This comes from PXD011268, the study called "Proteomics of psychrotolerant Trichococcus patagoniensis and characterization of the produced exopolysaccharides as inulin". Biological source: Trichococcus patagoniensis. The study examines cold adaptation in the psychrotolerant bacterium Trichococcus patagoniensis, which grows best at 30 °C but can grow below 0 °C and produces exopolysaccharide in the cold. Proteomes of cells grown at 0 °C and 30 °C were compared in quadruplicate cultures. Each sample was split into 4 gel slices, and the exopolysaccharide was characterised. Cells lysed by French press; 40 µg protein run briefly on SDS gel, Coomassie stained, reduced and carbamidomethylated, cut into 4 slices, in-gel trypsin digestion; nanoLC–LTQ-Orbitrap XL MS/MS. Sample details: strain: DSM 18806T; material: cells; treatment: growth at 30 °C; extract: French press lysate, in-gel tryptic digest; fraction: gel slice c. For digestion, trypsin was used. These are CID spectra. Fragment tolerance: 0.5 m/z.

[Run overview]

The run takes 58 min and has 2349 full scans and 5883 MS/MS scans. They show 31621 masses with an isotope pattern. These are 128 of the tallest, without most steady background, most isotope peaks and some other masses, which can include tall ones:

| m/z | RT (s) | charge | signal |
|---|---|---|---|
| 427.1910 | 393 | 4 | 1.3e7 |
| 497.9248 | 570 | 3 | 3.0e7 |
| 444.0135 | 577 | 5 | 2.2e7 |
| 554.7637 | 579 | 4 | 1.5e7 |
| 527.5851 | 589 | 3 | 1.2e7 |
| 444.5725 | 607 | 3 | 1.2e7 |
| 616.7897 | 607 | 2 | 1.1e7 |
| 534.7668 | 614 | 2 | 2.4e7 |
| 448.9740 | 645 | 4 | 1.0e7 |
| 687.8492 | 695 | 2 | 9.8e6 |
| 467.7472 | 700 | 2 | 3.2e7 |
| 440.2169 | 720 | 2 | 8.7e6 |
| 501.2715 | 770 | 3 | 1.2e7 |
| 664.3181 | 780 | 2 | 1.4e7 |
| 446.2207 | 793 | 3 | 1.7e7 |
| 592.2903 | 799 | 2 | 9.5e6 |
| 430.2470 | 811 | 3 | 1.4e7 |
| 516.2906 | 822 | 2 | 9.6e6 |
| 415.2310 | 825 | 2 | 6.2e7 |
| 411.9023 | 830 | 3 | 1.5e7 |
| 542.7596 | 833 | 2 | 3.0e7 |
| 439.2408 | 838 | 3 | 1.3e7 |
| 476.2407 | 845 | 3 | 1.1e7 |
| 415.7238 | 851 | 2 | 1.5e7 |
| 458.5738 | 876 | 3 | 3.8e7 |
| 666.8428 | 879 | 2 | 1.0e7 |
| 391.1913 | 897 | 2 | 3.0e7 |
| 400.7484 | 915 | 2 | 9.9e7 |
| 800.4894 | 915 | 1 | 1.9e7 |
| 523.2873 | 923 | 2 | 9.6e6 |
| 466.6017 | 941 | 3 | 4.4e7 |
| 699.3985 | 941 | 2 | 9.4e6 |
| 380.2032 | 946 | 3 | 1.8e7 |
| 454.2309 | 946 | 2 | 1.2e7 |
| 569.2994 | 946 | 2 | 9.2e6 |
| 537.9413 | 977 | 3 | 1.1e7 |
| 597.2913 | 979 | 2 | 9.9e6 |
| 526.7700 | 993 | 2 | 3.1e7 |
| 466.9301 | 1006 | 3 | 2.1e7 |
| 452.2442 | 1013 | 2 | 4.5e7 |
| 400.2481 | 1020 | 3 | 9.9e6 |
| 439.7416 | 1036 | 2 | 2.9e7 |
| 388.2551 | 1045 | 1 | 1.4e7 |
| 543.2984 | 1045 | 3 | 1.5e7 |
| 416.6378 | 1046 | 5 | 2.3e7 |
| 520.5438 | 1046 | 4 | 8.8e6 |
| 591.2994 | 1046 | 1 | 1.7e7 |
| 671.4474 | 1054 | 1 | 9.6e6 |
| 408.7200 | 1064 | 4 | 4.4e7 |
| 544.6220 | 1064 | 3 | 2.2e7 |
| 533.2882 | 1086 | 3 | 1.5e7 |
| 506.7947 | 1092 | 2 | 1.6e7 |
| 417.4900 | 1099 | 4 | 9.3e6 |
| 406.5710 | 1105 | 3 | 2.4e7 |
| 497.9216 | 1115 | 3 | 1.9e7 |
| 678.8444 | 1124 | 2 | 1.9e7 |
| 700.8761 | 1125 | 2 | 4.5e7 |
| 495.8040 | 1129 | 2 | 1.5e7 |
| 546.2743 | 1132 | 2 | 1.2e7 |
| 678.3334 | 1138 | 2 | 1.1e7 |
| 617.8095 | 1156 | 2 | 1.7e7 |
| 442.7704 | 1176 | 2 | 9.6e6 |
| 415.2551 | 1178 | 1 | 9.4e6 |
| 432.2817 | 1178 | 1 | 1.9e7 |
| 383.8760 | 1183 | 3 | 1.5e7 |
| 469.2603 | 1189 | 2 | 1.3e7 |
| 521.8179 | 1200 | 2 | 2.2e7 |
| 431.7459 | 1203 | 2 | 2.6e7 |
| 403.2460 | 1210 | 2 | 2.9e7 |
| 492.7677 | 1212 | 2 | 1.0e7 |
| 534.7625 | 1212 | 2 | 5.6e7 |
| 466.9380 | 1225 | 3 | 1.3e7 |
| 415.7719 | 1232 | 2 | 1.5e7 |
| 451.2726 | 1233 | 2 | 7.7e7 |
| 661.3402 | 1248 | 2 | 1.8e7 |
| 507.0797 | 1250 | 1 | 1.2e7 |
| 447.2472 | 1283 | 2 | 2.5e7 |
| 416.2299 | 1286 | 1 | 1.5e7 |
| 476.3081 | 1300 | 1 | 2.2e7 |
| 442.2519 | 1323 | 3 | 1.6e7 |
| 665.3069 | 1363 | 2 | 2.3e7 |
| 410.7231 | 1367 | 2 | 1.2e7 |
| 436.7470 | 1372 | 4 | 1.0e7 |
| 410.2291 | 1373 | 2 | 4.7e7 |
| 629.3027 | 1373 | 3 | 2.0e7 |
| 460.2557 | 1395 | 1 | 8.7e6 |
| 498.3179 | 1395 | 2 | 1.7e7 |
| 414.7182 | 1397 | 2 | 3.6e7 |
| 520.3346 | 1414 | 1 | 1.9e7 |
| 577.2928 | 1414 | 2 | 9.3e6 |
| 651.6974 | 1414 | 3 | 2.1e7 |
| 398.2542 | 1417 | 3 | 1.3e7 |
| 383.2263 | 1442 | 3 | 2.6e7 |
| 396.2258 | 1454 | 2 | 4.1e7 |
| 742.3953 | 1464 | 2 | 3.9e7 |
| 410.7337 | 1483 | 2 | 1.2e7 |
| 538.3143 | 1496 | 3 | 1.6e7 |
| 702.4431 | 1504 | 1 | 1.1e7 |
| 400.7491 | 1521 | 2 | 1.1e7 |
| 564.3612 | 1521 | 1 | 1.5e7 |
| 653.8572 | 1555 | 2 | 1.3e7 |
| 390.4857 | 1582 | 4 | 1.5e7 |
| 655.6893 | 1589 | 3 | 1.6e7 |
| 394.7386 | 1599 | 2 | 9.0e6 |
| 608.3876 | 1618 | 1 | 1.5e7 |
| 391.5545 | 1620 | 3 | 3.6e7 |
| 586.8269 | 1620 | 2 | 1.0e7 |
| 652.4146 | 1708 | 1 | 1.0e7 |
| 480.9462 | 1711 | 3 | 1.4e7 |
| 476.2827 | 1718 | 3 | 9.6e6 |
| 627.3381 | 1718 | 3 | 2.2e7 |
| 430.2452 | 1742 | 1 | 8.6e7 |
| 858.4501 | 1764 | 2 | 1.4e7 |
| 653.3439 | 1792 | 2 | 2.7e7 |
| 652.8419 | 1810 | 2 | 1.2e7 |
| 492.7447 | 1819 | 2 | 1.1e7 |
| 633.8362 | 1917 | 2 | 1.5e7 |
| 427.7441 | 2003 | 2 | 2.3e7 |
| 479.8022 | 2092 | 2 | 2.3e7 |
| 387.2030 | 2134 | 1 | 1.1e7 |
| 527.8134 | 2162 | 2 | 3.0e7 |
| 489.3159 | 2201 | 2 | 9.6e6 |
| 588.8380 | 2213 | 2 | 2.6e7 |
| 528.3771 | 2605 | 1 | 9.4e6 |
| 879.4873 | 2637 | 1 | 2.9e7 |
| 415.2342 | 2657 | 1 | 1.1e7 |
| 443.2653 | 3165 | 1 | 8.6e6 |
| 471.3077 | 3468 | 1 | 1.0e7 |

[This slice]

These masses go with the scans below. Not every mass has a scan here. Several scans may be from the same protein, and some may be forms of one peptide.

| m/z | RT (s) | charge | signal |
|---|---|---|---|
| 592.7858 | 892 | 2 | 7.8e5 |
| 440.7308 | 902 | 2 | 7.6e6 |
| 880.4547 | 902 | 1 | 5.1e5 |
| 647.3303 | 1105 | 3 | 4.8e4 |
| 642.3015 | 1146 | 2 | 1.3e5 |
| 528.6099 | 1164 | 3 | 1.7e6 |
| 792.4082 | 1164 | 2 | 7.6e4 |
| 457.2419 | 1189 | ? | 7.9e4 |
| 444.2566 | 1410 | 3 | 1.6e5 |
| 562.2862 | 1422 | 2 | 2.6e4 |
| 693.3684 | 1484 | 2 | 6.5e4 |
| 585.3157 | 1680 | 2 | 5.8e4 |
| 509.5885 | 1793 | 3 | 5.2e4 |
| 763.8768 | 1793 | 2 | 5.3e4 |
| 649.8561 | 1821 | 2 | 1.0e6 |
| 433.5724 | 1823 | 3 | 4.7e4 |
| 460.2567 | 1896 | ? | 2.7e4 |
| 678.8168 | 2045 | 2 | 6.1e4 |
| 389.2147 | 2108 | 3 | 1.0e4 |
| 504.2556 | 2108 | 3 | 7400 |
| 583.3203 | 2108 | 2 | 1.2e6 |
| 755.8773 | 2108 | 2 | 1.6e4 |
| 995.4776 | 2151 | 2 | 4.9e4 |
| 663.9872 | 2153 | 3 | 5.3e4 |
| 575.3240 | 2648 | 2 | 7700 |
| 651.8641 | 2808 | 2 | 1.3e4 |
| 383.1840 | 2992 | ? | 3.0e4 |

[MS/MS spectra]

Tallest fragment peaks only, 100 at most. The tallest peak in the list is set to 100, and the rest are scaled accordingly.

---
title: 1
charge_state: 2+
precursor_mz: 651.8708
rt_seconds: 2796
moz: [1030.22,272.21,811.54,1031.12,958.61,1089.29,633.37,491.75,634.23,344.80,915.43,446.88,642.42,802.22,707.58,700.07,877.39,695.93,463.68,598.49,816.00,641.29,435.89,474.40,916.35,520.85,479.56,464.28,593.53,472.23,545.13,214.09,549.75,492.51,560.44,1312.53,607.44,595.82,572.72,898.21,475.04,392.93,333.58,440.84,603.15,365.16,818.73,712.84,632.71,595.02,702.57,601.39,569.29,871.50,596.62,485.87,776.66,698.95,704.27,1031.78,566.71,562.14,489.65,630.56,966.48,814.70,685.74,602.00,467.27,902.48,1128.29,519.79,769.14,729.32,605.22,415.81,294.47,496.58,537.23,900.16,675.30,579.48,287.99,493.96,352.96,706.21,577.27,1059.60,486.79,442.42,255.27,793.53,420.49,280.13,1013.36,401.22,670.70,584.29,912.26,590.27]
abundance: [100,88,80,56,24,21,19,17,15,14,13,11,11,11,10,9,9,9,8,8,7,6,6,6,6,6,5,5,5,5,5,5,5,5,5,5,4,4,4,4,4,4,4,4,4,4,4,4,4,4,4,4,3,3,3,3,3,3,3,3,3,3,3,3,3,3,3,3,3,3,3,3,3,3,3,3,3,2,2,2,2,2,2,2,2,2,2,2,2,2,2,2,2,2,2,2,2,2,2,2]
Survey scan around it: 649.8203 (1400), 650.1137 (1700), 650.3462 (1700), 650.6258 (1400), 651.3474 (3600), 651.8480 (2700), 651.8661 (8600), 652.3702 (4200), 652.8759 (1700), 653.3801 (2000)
Assignments:
344.80,b(3)
472.23,y(4)
475.04,b(4)-NH3
491.75,b(4)
642.42,precursor-H2O++
811.54,y(7)
912.26,b(8)-H2O
1089.29,y(9)
1128.29,b(10)
Best candidate: VNMFPLEVVVR, 99%

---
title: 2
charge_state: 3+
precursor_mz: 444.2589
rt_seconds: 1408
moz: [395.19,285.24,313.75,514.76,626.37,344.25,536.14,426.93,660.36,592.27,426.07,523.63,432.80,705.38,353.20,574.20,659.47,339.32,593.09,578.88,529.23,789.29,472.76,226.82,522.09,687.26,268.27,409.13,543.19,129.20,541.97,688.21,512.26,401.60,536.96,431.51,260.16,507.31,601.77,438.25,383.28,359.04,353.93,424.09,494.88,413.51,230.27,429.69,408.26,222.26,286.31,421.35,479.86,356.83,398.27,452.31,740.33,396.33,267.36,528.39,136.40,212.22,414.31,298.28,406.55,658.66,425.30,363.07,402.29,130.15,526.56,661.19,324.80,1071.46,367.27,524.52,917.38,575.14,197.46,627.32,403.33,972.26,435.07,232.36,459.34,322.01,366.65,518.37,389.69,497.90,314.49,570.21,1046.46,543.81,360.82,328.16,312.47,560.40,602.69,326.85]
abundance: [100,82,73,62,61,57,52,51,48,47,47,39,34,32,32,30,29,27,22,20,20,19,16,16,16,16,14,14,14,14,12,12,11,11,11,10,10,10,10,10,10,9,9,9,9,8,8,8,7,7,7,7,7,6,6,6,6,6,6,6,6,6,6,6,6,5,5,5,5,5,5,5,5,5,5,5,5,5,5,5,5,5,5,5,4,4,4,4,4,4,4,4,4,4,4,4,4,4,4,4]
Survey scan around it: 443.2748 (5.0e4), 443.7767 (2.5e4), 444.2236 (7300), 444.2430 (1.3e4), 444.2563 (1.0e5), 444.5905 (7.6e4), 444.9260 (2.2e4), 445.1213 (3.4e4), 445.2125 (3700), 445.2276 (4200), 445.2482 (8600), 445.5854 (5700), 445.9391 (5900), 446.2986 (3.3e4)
Assignments:
260.16,y(2)
268.27,b(6)+++
285.24,b(2)
313.75,y(6)++
353.20,b(5)++
359.04,y(3)
395.19,y(7)++
401.60,b(6)++
438.25,precursor-H2O+++
459.34,y(8)++
523.63,y(9)++
529.23,y(5)
536.14,b(9)++
592.27,y(10)++
626.37,y(6)
627.32,y(6) M+1
687.26,b(5)-H2O
705.38,b(5)
789.29,y(7)
1071.46,b(9)
Best candidate: FHEKYPGIVLK, 99%

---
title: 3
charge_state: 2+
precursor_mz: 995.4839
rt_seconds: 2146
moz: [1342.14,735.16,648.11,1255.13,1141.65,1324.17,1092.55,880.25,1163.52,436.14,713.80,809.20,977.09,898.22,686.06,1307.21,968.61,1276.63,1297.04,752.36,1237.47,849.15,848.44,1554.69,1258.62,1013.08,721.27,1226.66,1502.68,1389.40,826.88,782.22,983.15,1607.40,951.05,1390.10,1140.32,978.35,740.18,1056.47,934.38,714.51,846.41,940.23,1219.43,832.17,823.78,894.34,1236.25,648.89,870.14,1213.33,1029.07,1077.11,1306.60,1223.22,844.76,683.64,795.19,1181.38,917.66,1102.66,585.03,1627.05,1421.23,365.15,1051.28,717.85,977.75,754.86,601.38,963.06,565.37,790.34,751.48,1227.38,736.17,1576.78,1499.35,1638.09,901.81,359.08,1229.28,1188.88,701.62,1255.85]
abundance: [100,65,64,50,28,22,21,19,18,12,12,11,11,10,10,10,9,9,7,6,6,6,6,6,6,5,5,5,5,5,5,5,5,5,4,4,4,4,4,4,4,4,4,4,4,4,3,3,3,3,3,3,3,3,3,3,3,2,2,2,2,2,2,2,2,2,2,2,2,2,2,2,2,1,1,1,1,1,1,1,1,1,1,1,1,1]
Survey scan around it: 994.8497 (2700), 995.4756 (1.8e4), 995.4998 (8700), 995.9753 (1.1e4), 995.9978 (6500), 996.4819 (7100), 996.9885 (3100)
Assignments:
436.14,y(3)
648.11,y(5)
735.16,y(6)
736.17,y(6) M+1
809.20,b(8)-H2O
848.44,y(7)
880.25,b(9)-H2O
898.22,b(9)
977.09,y(8)
1092.55,y(9)
1163.52,y(10)
1237.47,b(12)-H2O
1258.62,y(11)-H2O
1276.63,y(11)
1502.68,y(13)
1554.69,b(15)
Best candidate: TAEGEIILADEISPDTC[Carbamidomethyl]R, 99%

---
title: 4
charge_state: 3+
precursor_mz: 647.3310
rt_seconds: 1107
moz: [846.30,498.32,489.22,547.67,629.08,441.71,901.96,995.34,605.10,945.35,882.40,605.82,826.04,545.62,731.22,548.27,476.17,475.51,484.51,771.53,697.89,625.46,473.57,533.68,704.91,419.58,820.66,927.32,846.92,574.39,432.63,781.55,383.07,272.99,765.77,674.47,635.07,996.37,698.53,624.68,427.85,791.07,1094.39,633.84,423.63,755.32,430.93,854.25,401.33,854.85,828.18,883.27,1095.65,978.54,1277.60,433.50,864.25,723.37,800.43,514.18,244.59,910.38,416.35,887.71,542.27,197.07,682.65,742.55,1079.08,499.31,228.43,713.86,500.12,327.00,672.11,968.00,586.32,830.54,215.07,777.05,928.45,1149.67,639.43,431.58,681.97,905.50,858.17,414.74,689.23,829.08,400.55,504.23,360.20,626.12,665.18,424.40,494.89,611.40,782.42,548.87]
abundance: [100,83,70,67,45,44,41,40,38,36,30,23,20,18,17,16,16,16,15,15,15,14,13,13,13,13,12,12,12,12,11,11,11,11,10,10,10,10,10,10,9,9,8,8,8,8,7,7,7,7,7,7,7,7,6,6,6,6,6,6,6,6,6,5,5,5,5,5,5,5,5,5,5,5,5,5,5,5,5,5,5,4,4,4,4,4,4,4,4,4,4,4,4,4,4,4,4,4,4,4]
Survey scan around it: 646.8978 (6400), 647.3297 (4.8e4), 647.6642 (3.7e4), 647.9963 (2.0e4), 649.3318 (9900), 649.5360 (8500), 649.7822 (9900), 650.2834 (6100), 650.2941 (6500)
Assignments:
215.07,y(2)-NH3
272.99,a(2) or y(6)++
360.20,y(4)
423.63,y(9)++
441.71,b(7)++
473.57,y(10)++
498.32,b(8)++
547.67,b(9)++
605.10,b(10)++
624.68,b(11)-H2O++
633.84,b(11)++
698.53,b(12)++
731.22,y(8)
755.32,b(13)++
791.07,b(14)++
820.66,y(16)++
846.30,y(9)
854.85,b(16)++
882.40,b(7)
901.96,y(17)++
927.32,y(10)-H2O
928.45,y(10)-H2O M+1
945.35,y(10)
995.34,b(8)
996.37,b(8) M+1
Best candidate: HYRPQVTIVN[Deamidated]GENAAGGR, 99%

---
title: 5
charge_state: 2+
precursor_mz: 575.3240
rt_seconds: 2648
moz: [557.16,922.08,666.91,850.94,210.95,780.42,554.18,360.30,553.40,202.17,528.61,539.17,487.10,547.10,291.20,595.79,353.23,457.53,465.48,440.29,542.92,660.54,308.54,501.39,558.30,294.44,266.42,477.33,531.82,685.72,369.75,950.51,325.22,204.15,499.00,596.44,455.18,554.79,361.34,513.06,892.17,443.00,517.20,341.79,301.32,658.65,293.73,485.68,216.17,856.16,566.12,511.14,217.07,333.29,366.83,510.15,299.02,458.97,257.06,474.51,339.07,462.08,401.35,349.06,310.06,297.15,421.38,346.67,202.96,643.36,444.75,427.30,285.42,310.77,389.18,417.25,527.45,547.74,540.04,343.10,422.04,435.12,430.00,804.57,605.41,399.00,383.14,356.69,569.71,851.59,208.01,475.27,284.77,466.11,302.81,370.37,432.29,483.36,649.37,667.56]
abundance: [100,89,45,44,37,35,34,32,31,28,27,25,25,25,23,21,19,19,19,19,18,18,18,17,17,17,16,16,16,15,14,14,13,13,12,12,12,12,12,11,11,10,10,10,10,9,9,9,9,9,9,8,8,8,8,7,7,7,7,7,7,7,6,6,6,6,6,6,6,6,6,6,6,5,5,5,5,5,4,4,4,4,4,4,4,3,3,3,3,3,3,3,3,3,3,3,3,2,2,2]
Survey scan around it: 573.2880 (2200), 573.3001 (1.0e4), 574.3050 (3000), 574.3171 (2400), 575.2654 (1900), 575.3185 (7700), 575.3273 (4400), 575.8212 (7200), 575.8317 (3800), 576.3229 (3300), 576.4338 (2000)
Assignments:
210.95,b(2)-NH3
299.02,b(3)
466.11,b(5)-NH3
554.18,y(4)
566.12,precursor-H2O++
666.91,y(5)
780.42,y(6)
856.16,b(8)
922.08,y(8)
Best candidate: INAALIEMFK, 95%

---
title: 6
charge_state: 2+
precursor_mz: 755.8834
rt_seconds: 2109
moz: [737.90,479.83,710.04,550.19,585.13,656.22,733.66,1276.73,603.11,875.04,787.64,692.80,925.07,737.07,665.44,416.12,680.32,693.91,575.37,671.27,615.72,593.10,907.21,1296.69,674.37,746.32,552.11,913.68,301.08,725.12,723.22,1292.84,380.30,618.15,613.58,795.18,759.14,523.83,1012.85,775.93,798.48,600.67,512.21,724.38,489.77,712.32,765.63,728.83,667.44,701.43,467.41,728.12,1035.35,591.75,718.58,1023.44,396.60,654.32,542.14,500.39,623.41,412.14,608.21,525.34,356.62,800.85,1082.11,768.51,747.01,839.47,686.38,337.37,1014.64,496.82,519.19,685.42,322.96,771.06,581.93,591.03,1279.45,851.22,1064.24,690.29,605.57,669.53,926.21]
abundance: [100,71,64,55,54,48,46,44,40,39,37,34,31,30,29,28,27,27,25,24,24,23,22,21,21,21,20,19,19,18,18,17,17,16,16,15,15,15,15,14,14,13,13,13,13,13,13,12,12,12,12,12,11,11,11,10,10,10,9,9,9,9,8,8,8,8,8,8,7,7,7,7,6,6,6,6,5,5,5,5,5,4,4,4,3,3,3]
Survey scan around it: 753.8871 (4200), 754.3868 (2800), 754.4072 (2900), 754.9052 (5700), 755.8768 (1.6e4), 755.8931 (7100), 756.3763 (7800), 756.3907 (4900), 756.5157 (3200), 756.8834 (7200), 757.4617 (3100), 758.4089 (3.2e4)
Assignments:
479.83,y(4)
512.21,y(9)++
585.13,b(6)-H2O
593.10,y(5)
603.11,b(6)
795.18,y(7)
1023.44,y(9)
1279.45,y(12)-NH3
Best candidate: TLSSVDLAMIDM[Oxidation]AK, 95%

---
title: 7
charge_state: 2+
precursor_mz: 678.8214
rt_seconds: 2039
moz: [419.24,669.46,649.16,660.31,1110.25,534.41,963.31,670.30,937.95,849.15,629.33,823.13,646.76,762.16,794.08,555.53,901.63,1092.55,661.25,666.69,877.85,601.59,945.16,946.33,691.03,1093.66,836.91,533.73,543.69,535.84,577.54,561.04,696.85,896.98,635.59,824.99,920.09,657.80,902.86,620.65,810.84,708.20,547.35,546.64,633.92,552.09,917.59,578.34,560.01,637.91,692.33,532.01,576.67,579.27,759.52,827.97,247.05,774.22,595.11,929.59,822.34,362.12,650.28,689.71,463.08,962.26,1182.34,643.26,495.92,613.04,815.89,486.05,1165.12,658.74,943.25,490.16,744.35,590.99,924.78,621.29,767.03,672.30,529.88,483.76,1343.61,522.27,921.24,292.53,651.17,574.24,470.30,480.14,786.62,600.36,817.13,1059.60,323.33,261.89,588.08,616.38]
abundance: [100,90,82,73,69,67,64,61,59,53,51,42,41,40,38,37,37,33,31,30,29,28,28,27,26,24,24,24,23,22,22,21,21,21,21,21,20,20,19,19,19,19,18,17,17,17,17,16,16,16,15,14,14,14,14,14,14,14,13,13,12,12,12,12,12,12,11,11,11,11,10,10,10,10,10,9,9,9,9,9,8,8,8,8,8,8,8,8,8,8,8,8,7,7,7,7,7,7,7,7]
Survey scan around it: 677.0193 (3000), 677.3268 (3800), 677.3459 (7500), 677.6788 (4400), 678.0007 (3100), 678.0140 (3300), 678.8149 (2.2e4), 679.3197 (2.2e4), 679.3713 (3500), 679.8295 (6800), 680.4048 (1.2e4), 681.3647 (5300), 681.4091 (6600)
Assignments:
247.05,b(2)
419.24,y(3)
480.14,a(4)
490.16,b(4)-H2O
555.53,y(9)++
595.11,b(5)
629.33,y(10)++
649.16,y(5)
650.28,y(5) M+1
669.46,precursor-H2O++
691.03,b(6)-NH3
708.20,b(6)
762.16,y(6)
823.13,b(7)
849.15,y(7)
920.09,b(8)-H2O
963.31,y(8)
1110.25,y(9)
1182.34,b(10)
Best candidate: VFM[Oxidation]NSLDDPFR, 99%

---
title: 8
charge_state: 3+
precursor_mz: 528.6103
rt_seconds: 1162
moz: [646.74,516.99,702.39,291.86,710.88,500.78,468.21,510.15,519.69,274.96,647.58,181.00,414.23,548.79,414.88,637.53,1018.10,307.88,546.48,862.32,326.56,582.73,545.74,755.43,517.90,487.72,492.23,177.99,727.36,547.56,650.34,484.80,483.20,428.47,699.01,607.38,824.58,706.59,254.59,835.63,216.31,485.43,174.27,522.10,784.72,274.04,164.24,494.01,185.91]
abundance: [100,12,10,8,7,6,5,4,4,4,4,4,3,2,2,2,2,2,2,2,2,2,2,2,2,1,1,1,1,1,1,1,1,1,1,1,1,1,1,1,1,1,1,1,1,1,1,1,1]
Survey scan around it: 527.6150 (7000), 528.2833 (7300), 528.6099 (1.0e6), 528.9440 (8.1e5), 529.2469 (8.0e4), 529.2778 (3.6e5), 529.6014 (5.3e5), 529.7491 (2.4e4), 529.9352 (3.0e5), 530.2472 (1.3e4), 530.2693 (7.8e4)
Assignments:
274.96,b(2)-NH3
291.86,b(2)
519.69,b(10)++
646.74,y(13)++
Best candidate: YQGAAMTTVDKSALK, 90%

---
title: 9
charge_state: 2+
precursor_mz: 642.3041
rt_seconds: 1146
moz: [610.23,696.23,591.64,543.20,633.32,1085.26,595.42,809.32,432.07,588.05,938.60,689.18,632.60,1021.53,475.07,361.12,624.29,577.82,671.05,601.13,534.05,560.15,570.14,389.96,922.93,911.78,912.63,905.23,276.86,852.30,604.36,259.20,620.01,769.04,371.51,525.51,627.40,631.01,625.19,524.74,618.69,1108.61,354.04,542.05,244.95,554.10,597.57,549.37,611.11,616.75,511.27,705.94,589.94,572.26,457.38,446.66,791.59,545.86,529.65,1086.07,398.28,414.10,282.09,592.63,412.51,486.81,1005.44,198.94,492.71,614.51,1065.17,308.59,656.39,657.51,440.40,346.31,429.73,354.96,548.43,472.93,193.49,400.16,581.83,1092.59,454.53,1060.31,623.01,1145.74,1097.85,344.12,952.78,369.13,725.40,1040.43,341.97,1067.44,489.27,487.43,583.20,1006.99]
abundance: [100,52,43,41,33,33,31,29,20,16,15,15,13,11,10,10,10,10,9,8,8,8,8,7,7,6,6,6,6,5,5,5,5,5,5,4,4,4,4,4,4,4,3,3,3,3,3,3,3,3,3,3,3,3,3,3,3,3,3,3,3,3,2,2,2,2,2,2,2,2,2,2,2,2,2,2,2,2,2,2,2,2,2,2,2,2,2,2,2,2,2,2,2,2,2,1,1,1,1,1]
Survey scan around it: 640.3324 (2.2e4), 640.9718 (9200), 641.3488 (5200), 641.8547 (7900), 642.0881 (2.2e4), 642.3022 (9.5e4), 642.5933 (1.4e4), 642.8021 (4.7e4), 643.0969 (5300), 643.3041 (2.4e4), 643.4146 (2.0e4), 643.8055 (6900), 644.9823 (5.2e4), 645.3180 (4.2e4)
Assignments:
198.94,b(2)
361.12,y(3)
414.10,y(4)-H2O
432.07,y(4)
475.07,b(4)
534.05,y(9)-H2O++
543.20,y(9)++
560.15,a(5)
570.14,b(5)-H2O
588.05,b(5)
591.64,y(10)++
595.42,y(5)
633.32,precursor-H2O++
671.05,b(6)-H2O
689.18,b(6)
696.23,y(6)
809.32,y(7)
852.30,b(7)
905.23,b(8)-H2O
1085.26,y(9)
1086.07,y(9) M+1
Best candidate: TPM[Oxidation]ELTYAGER, 99%

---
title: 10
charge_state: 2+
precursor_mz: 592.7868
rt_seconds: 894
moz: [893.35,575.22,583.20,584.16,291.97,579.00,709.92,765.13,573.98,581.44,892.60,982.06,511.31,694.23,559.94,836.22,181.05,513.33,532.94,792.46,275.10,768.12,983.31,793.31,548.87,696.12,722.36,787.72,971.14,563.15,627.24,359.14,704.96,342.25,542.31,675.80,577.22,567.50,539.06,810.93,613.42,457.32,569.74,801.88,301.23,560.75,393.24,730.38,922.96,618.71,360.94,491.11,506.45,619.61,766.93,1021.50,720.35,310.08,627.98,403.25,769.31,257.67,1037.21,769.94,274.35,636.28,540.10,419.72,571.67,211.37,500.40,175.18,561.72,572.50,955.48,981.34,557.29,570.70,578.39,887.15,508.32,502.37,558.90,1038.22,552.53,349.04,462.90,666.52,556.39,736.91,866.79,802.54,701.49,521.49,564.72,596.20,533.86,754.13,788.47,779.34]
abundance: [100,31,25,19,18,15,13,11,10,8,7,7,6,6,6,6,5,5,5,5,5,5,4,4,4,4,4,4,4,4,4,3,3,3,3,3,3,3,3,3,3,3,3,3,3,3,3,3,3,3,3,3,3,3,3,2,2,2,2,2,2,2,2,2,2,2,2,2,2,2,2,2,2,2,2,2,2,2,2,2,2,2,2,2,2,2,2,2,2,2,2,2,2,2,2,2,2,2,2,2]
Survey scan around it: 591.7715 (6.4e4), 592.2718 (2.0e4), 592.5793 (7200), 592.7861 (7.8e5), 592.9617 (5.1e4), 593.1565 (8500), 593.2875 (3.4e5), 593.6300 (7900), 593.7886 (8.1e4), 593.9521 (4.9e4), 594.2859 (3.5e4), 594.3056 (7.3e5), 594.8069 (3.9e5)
Assignments:
291.97,b(2)
491.11,b(5)
563.15,y(5)
694.23,y(6)
765.13,y(7)
836.22,y(8)
893.35,y(9)
Best candidate: YQGAAMTTVDK, 99%

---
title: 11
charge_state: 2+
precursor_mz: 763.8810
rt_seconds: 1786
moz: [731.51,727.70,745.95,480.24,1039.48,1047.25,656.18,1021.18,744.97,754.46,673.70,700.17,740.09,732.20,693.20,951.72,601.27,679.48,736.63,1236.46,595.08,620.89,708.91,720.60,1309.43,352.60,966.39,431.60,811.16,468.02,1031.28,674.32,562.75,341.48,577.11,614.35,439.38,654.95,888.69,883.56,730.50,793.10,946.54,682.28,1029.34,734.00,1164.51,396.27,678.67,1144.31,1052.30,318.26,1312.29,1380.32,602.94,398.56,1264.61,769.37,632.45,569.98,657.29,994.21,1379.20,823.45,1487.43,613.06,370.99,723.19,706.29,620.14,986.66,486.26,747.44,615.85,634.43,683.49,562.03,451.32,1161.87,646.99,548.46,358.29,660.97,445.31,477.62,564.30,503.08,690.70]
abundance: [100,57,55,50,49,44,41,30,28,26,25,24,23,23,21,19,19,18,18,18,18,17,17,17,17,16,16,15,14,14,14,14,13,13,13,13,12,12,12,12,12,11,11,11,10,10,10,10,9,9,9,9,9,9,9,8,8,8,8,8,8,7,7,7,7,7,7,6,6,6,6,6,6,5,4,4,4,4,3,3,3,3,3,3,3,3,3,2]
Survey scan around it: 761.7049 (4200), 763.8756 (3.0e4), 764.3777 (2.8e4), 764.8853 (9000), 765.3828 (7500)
Relative to scan 6, this peptide measures about 16.00 Da heavier. Recurring here: that scan's b(6) and y(4). Moved by the same mass: that scan's y(7) to 811.16, y(9) to 1039.48.
Assignments:
370.99,b(4)-H2O
480.24,y(4)
602.94,b(6)
613.06,y(11)++
723.19,y(6)-NH3
740.09,y(6)
769.37,b(8)-H2O
811.16,y(7)
1029.34,b(10)-H2O
1039.48,y(9)
1047.25,b(10)
1144.31,b(11)-H2O
1309.43,b(12)
1312.29,y(12)
1380.32,b(13)
Best candidate: TLSSVDLAM[Oxidation]IDM[Oxidation]AK, 98%

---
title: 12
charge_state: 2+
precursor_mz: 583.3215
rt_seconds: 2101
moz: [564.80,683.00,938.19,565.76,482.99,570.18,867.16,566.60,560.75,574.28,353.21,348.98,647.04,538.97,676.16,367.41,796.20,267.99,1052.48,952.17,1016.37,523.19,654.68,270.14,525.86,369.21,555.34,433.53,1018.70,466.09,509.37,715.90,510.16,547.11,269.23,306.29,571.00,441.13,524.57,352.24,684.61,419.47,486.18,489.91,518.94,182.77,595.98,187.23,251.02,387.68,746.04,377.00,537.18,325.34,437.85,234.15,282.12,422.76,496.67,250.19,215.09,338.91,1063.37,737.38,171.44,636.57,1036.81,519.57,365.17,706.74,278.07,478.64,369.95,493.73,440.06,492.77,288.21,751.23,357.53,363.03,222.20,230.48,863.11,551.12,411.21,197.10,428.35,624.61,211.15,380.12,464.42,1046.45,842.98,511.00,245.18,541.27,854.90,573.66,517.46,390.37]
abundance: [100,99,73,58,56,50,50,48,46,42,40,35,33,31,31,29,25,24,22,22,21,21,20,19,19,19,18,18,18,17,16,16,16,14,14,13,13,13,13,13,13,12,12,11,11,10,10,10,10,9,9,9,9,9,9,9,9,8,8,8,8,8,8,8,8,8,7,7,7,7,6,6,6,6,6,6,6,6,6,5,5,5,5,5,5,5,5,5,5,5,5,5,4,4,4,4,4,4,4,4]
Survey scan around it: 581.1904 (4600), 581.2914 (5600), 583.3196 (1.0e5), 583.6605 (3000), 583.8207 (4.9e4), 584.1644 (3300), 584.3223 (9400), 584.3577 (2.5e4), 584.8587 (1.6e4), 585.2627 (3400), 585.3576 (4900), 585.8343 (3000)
Compared with scan 5, this peptide measures about 16.00 Da heavier. Moved by the same mass: that scan's y(4) to 570.18, y(5) to 683.00, y(6) to 796.20, y(8) to 938.19.
Assignments:
369.95,b(4)
466.09,b(5)-NH3
482.99,b(5)
570.18,y(4)
571.00,y(4) M+1
574.28,precursor-H2O++
595.98,b(6)
683.00,y(5)
796.20,y(6)
867.16,y(7)
938.19,y(8)
Best candidate: INAALIEM[Oxidation]FK, 99%

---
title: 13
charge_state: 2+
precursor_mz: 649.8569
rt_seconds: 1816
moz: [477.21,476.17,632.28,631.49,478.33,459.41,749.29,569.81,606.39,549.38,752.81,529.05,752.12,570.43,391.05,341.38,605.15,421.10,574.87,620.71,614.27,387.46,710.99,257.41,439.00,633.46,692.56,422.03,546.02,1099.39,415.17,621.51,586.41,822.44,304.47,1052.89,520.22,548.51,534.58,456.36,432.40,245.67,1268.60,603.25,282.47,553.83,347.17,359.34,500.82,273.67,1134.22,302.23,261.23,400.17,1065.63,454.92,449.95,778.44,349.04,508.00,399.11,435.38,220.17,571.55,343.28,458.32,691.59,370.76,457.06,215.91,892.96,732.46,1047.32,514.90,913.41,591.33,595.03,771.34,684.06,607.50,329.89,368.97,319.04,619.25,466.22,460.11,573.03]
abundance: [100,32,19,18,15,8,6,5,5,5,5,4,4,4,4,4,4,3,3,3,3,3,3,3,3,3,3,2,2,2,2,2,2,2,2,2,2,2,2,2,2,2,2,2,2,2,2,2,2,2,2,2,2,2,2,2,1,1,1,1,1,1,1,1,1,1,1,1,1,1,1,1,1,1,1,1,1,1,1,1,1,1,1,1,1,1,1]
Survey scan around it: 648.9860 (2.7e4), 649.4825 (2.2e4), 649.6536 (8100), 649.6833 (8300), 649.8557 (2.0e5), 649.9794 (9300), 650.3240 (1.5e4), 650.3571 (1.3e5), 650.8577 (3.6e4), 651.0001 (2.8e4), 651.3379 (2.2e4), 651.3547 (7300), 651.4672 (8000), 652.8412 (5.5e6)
Assignments:
304.47,y(5)++
459.41,b(4)-H2O or y(8)-H2O++
477.21,b(4)
478.33,b(4) M+1
606.39,y(10)++
692.56,b(6)
822.44,y(7)
Best candidate: SLYISQPYLSK, 90%

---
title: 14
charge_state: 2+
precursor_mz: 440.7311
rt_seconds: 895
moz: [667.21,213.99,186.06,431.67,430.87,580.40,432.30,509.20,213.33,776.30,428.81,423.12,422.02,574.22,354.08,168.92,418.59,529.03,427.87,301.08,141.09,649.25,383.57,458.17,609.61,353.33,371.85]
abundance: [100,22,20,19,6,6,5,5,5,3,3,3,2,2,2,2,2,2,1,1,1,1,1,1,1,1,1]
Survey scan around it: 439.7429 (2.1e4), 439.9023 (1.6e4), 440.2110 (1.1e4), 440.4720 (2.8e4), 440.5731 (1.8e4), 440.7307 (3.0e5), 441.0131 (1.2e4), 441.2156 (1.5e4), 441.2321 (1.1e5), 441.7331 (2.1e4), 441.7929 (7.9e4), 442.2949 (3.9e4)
Assignments:
186.06,a(2)
213.99,b(2)
301.08,b(3)
354.08,b(4)-H2O
431.67,precursor-H2O++
509.20,y(5)
580.40,y(6)
649.25,y(7)-H2O
667.21,y(7)
Best candidate: NVSAGSFAK, 99%

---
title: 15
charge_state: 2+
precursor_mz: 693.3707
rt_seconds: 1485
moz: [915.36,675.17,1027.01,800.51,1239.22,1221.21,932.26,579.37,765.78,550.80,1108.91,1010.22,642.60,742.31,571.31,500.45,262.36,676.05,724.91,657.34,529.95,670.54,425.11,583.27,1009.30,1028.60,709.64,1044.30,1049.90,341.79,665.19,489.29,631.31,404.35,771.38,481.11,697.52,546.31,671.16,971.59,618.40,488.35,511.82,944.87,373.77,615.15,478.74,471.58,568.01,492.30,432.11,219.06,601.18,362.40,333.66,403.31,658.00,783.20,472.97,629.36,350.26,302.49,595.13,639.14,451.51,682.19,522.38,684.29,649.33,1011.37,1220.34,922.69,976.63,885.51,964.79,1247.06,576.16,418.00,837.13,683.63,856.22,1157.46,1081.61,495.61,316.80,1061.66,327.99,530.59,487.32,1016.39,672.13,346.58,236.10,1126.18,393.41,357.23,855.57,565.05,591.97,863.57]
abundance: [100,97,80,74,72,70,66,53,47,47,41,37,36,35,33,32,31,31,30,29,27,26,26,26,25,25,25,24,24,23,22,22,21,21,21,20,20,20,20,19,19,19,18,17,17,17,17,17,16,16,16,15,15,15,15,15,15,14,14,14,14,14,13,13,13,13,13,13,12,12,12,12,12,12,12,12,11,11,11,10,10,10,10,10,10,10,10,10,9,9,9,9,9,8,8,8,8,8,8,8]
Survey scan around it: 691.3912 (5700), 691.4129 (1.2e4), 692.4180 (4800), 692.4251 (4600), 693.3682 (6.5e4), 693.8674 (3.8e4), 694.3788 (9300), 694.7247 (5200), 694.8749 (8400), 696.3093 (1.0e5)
Assignments:
568.01,b(5)-H2O
579.37,y(10)++
615.15,y(5)
682.19,b(6)-H2O
684.29,precursor-H2O++
800.51,y(7)
915.36,y(8)
1009.30,b(9)-H2O
1027.01,b(9)
1044.30,y(9)
1126.18,b(10)
1157.46,y(10)
1239.22,b(11)
Best candidate: EVLEDNAQQVLK, 99%

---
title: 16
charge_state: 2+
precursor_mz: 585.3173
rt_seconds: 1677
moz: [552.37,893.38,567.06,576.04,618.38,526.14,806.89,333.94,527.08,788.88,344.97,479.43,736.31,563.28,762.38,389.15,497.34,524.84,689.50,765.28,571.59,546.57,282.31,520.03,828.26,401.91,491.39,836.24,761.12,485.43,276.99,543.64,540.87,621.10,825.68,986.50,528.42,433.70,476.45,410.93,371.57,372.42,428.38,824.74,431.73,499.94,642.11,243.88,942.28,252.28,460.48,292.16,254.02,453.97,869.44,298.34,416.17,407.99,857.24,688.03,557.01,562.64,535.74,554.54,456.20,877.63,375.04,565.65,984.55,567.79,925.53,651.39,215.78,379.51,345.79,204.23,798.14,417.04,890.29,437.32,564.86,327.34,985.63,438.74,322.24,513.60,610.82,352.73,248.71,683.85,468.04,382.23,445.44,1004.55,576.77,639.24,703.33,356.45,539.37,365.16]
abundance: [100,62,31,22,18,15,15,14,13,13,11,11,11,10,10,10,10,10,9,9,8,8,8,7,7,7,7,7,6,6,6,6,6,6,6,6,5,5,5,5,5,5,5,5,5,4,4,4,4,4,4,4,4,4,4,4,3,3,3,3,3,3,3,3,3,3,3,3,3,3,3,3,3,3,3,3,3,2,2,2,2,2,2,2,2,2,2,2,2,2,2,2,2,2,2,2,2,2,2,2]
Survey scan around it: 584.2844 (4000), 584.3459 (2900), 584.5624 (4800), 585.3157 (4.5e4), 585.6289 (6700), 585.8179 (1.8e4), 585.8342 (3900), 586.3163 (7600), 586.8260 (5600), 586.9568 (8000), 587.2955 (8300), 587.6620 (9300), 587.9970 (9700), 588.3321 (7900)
Assignments:
276.99,b(2)
333.94,b(3)
344.97,y(3)
552.37,b(5)
576.04,precursor-H2O++
618.38,y(6)
639.24,b(6)
765.28,y(7)
893.38,y(9)
Best candidate: IYGAFSVSTPK, 99%

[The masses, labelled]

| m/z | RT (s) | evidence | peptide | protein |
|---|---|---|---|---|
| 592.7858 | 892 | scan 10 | YQGAAMTTVDK | Formate/nitrite transporter FocA (FNT family) (A0A2T5IR80) |
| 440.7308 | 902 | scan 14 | NVSAGSFAK | purC |
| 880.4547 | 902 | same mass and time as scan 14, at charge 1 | NVSAGSFAK | purC |
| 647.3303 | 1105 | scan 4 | HYRPQVTIVN[Deamidated]GENAAGGR | Metallophosphoesterase (A0A2T5ILI5) |
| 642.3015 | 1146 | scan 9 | TPM[Oxidation]ELTYAGER | LysR family transcriptional regulator (A0A2T5I9I6) |
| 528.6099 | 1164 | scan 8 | YQGAAMTTVDKSALK | Formate/nitrite transporter FocA (FNT family) (A0A2T5IR80) |
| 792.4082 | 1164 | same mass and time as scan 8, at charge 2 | YQGAAMTTVDKSALK | Formate/nitrite transporter FocA (FNT family) (A0A2T5IR80) |
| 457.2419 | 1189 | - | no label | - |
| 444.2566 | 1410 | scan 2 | FHEKYPGIVLK | LysR family transcriptional regulator (A0A2T5I9I6) |
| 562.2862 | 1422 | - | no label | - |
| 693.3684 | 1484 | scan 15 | EVLEDNAQQVLK | Cof subfamily protein (Haloacid dehalogenase superfamily)/HAD superfamily hydrolase (TIGR01484 family) (A0A2T5IBP5) |
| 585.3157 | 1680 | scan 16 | IYGAFSVSTPK | IclR family transcriptional regulator (A0A2T5IN09) |
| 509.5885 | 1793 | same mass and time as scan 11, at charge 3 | TLSSVDLAM[Oxidation]IDM[Oxidation]AK | LysR family transcriptional regulator (A0A2T5I9I6) |
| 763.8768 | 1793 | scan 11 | TLSSVDLAM[Oxidation]IDM[Oxidation]AK | LysR family transcriptional regulator (A0A2T5I9I6) |
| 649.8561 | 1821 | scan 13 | SLYISQPYLSK | LysR family transcriptional regulator (A0A2T5I9I6) |
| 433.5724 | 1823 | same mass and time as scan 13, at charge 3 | SLYISQPYLSK | LysR family transcriptional regulator (A0A2T5I9I6) |
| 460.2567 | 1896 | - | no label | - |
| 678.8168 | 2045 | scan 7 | VFM[Oxidation]NSLDDPFR | Metallophosphoesterase (A0A2T5ILI5) |
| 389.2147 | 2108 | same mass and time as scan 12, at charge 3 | INAALIEM[Oxidation]FK | purC |
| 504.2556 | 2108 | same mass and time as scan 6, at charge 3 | TLSSVDLAMIDM[Oxidation]AK | LysR family transcriptional regulator (A0A2T5I9I6) |
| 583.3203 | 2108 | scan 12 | INAALIEM[Oxidation]FK | purC |
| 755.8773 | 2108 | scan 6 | TLSSVDLAMIDM[Oxidation]AK | LysR family transcriptional regulator (A0A2T5I9I6) |
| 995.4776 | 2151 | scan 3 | TAEGEIILADEISPDTC[Carbamidomethyl]R | purC |
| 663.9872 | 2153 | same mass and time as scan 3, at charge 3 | TAEGEIILADEISPDTC[Carbamidomethyl]R | purC |
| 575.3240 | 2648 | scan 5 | INAALIEMFK | purC |
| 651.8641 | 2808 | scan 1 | VNMFPLEVVVR | purC |
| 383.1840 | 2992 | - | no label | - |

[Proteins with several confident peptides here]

- Scans 1, 3, 5, 12 and 14: 4 peptides of Phosphoribosylaminoimidazole-succinocarboxamide synthase (purC, A0A2T5IIL1). These scans cover residues 84-103, 158-167 and 183-200 of its 236 residues.
- Scans 2, 6, 9, 11 and 13: 4 peptides of LysR family transcriptional regulator (C8U37_12821, A0A2T5I9I6). These scans cover residues 26-36, 55-65, 115-125 and 286-299 of its 309 residues.
- Scans 4 and 7: 2 peptides of Metallophosphoesterase (C8U37_10740, A0A2T5ILI5). These scans cover residues 28-45 and 119-129 of its 268 residues.
- Scans 8 and 10: 2 peptides of Formate/nitrite transporter FocA (FNT family) (C8U37_101174, A0A2T5IR80). These scans cover residues 5-19 of its 267 residues.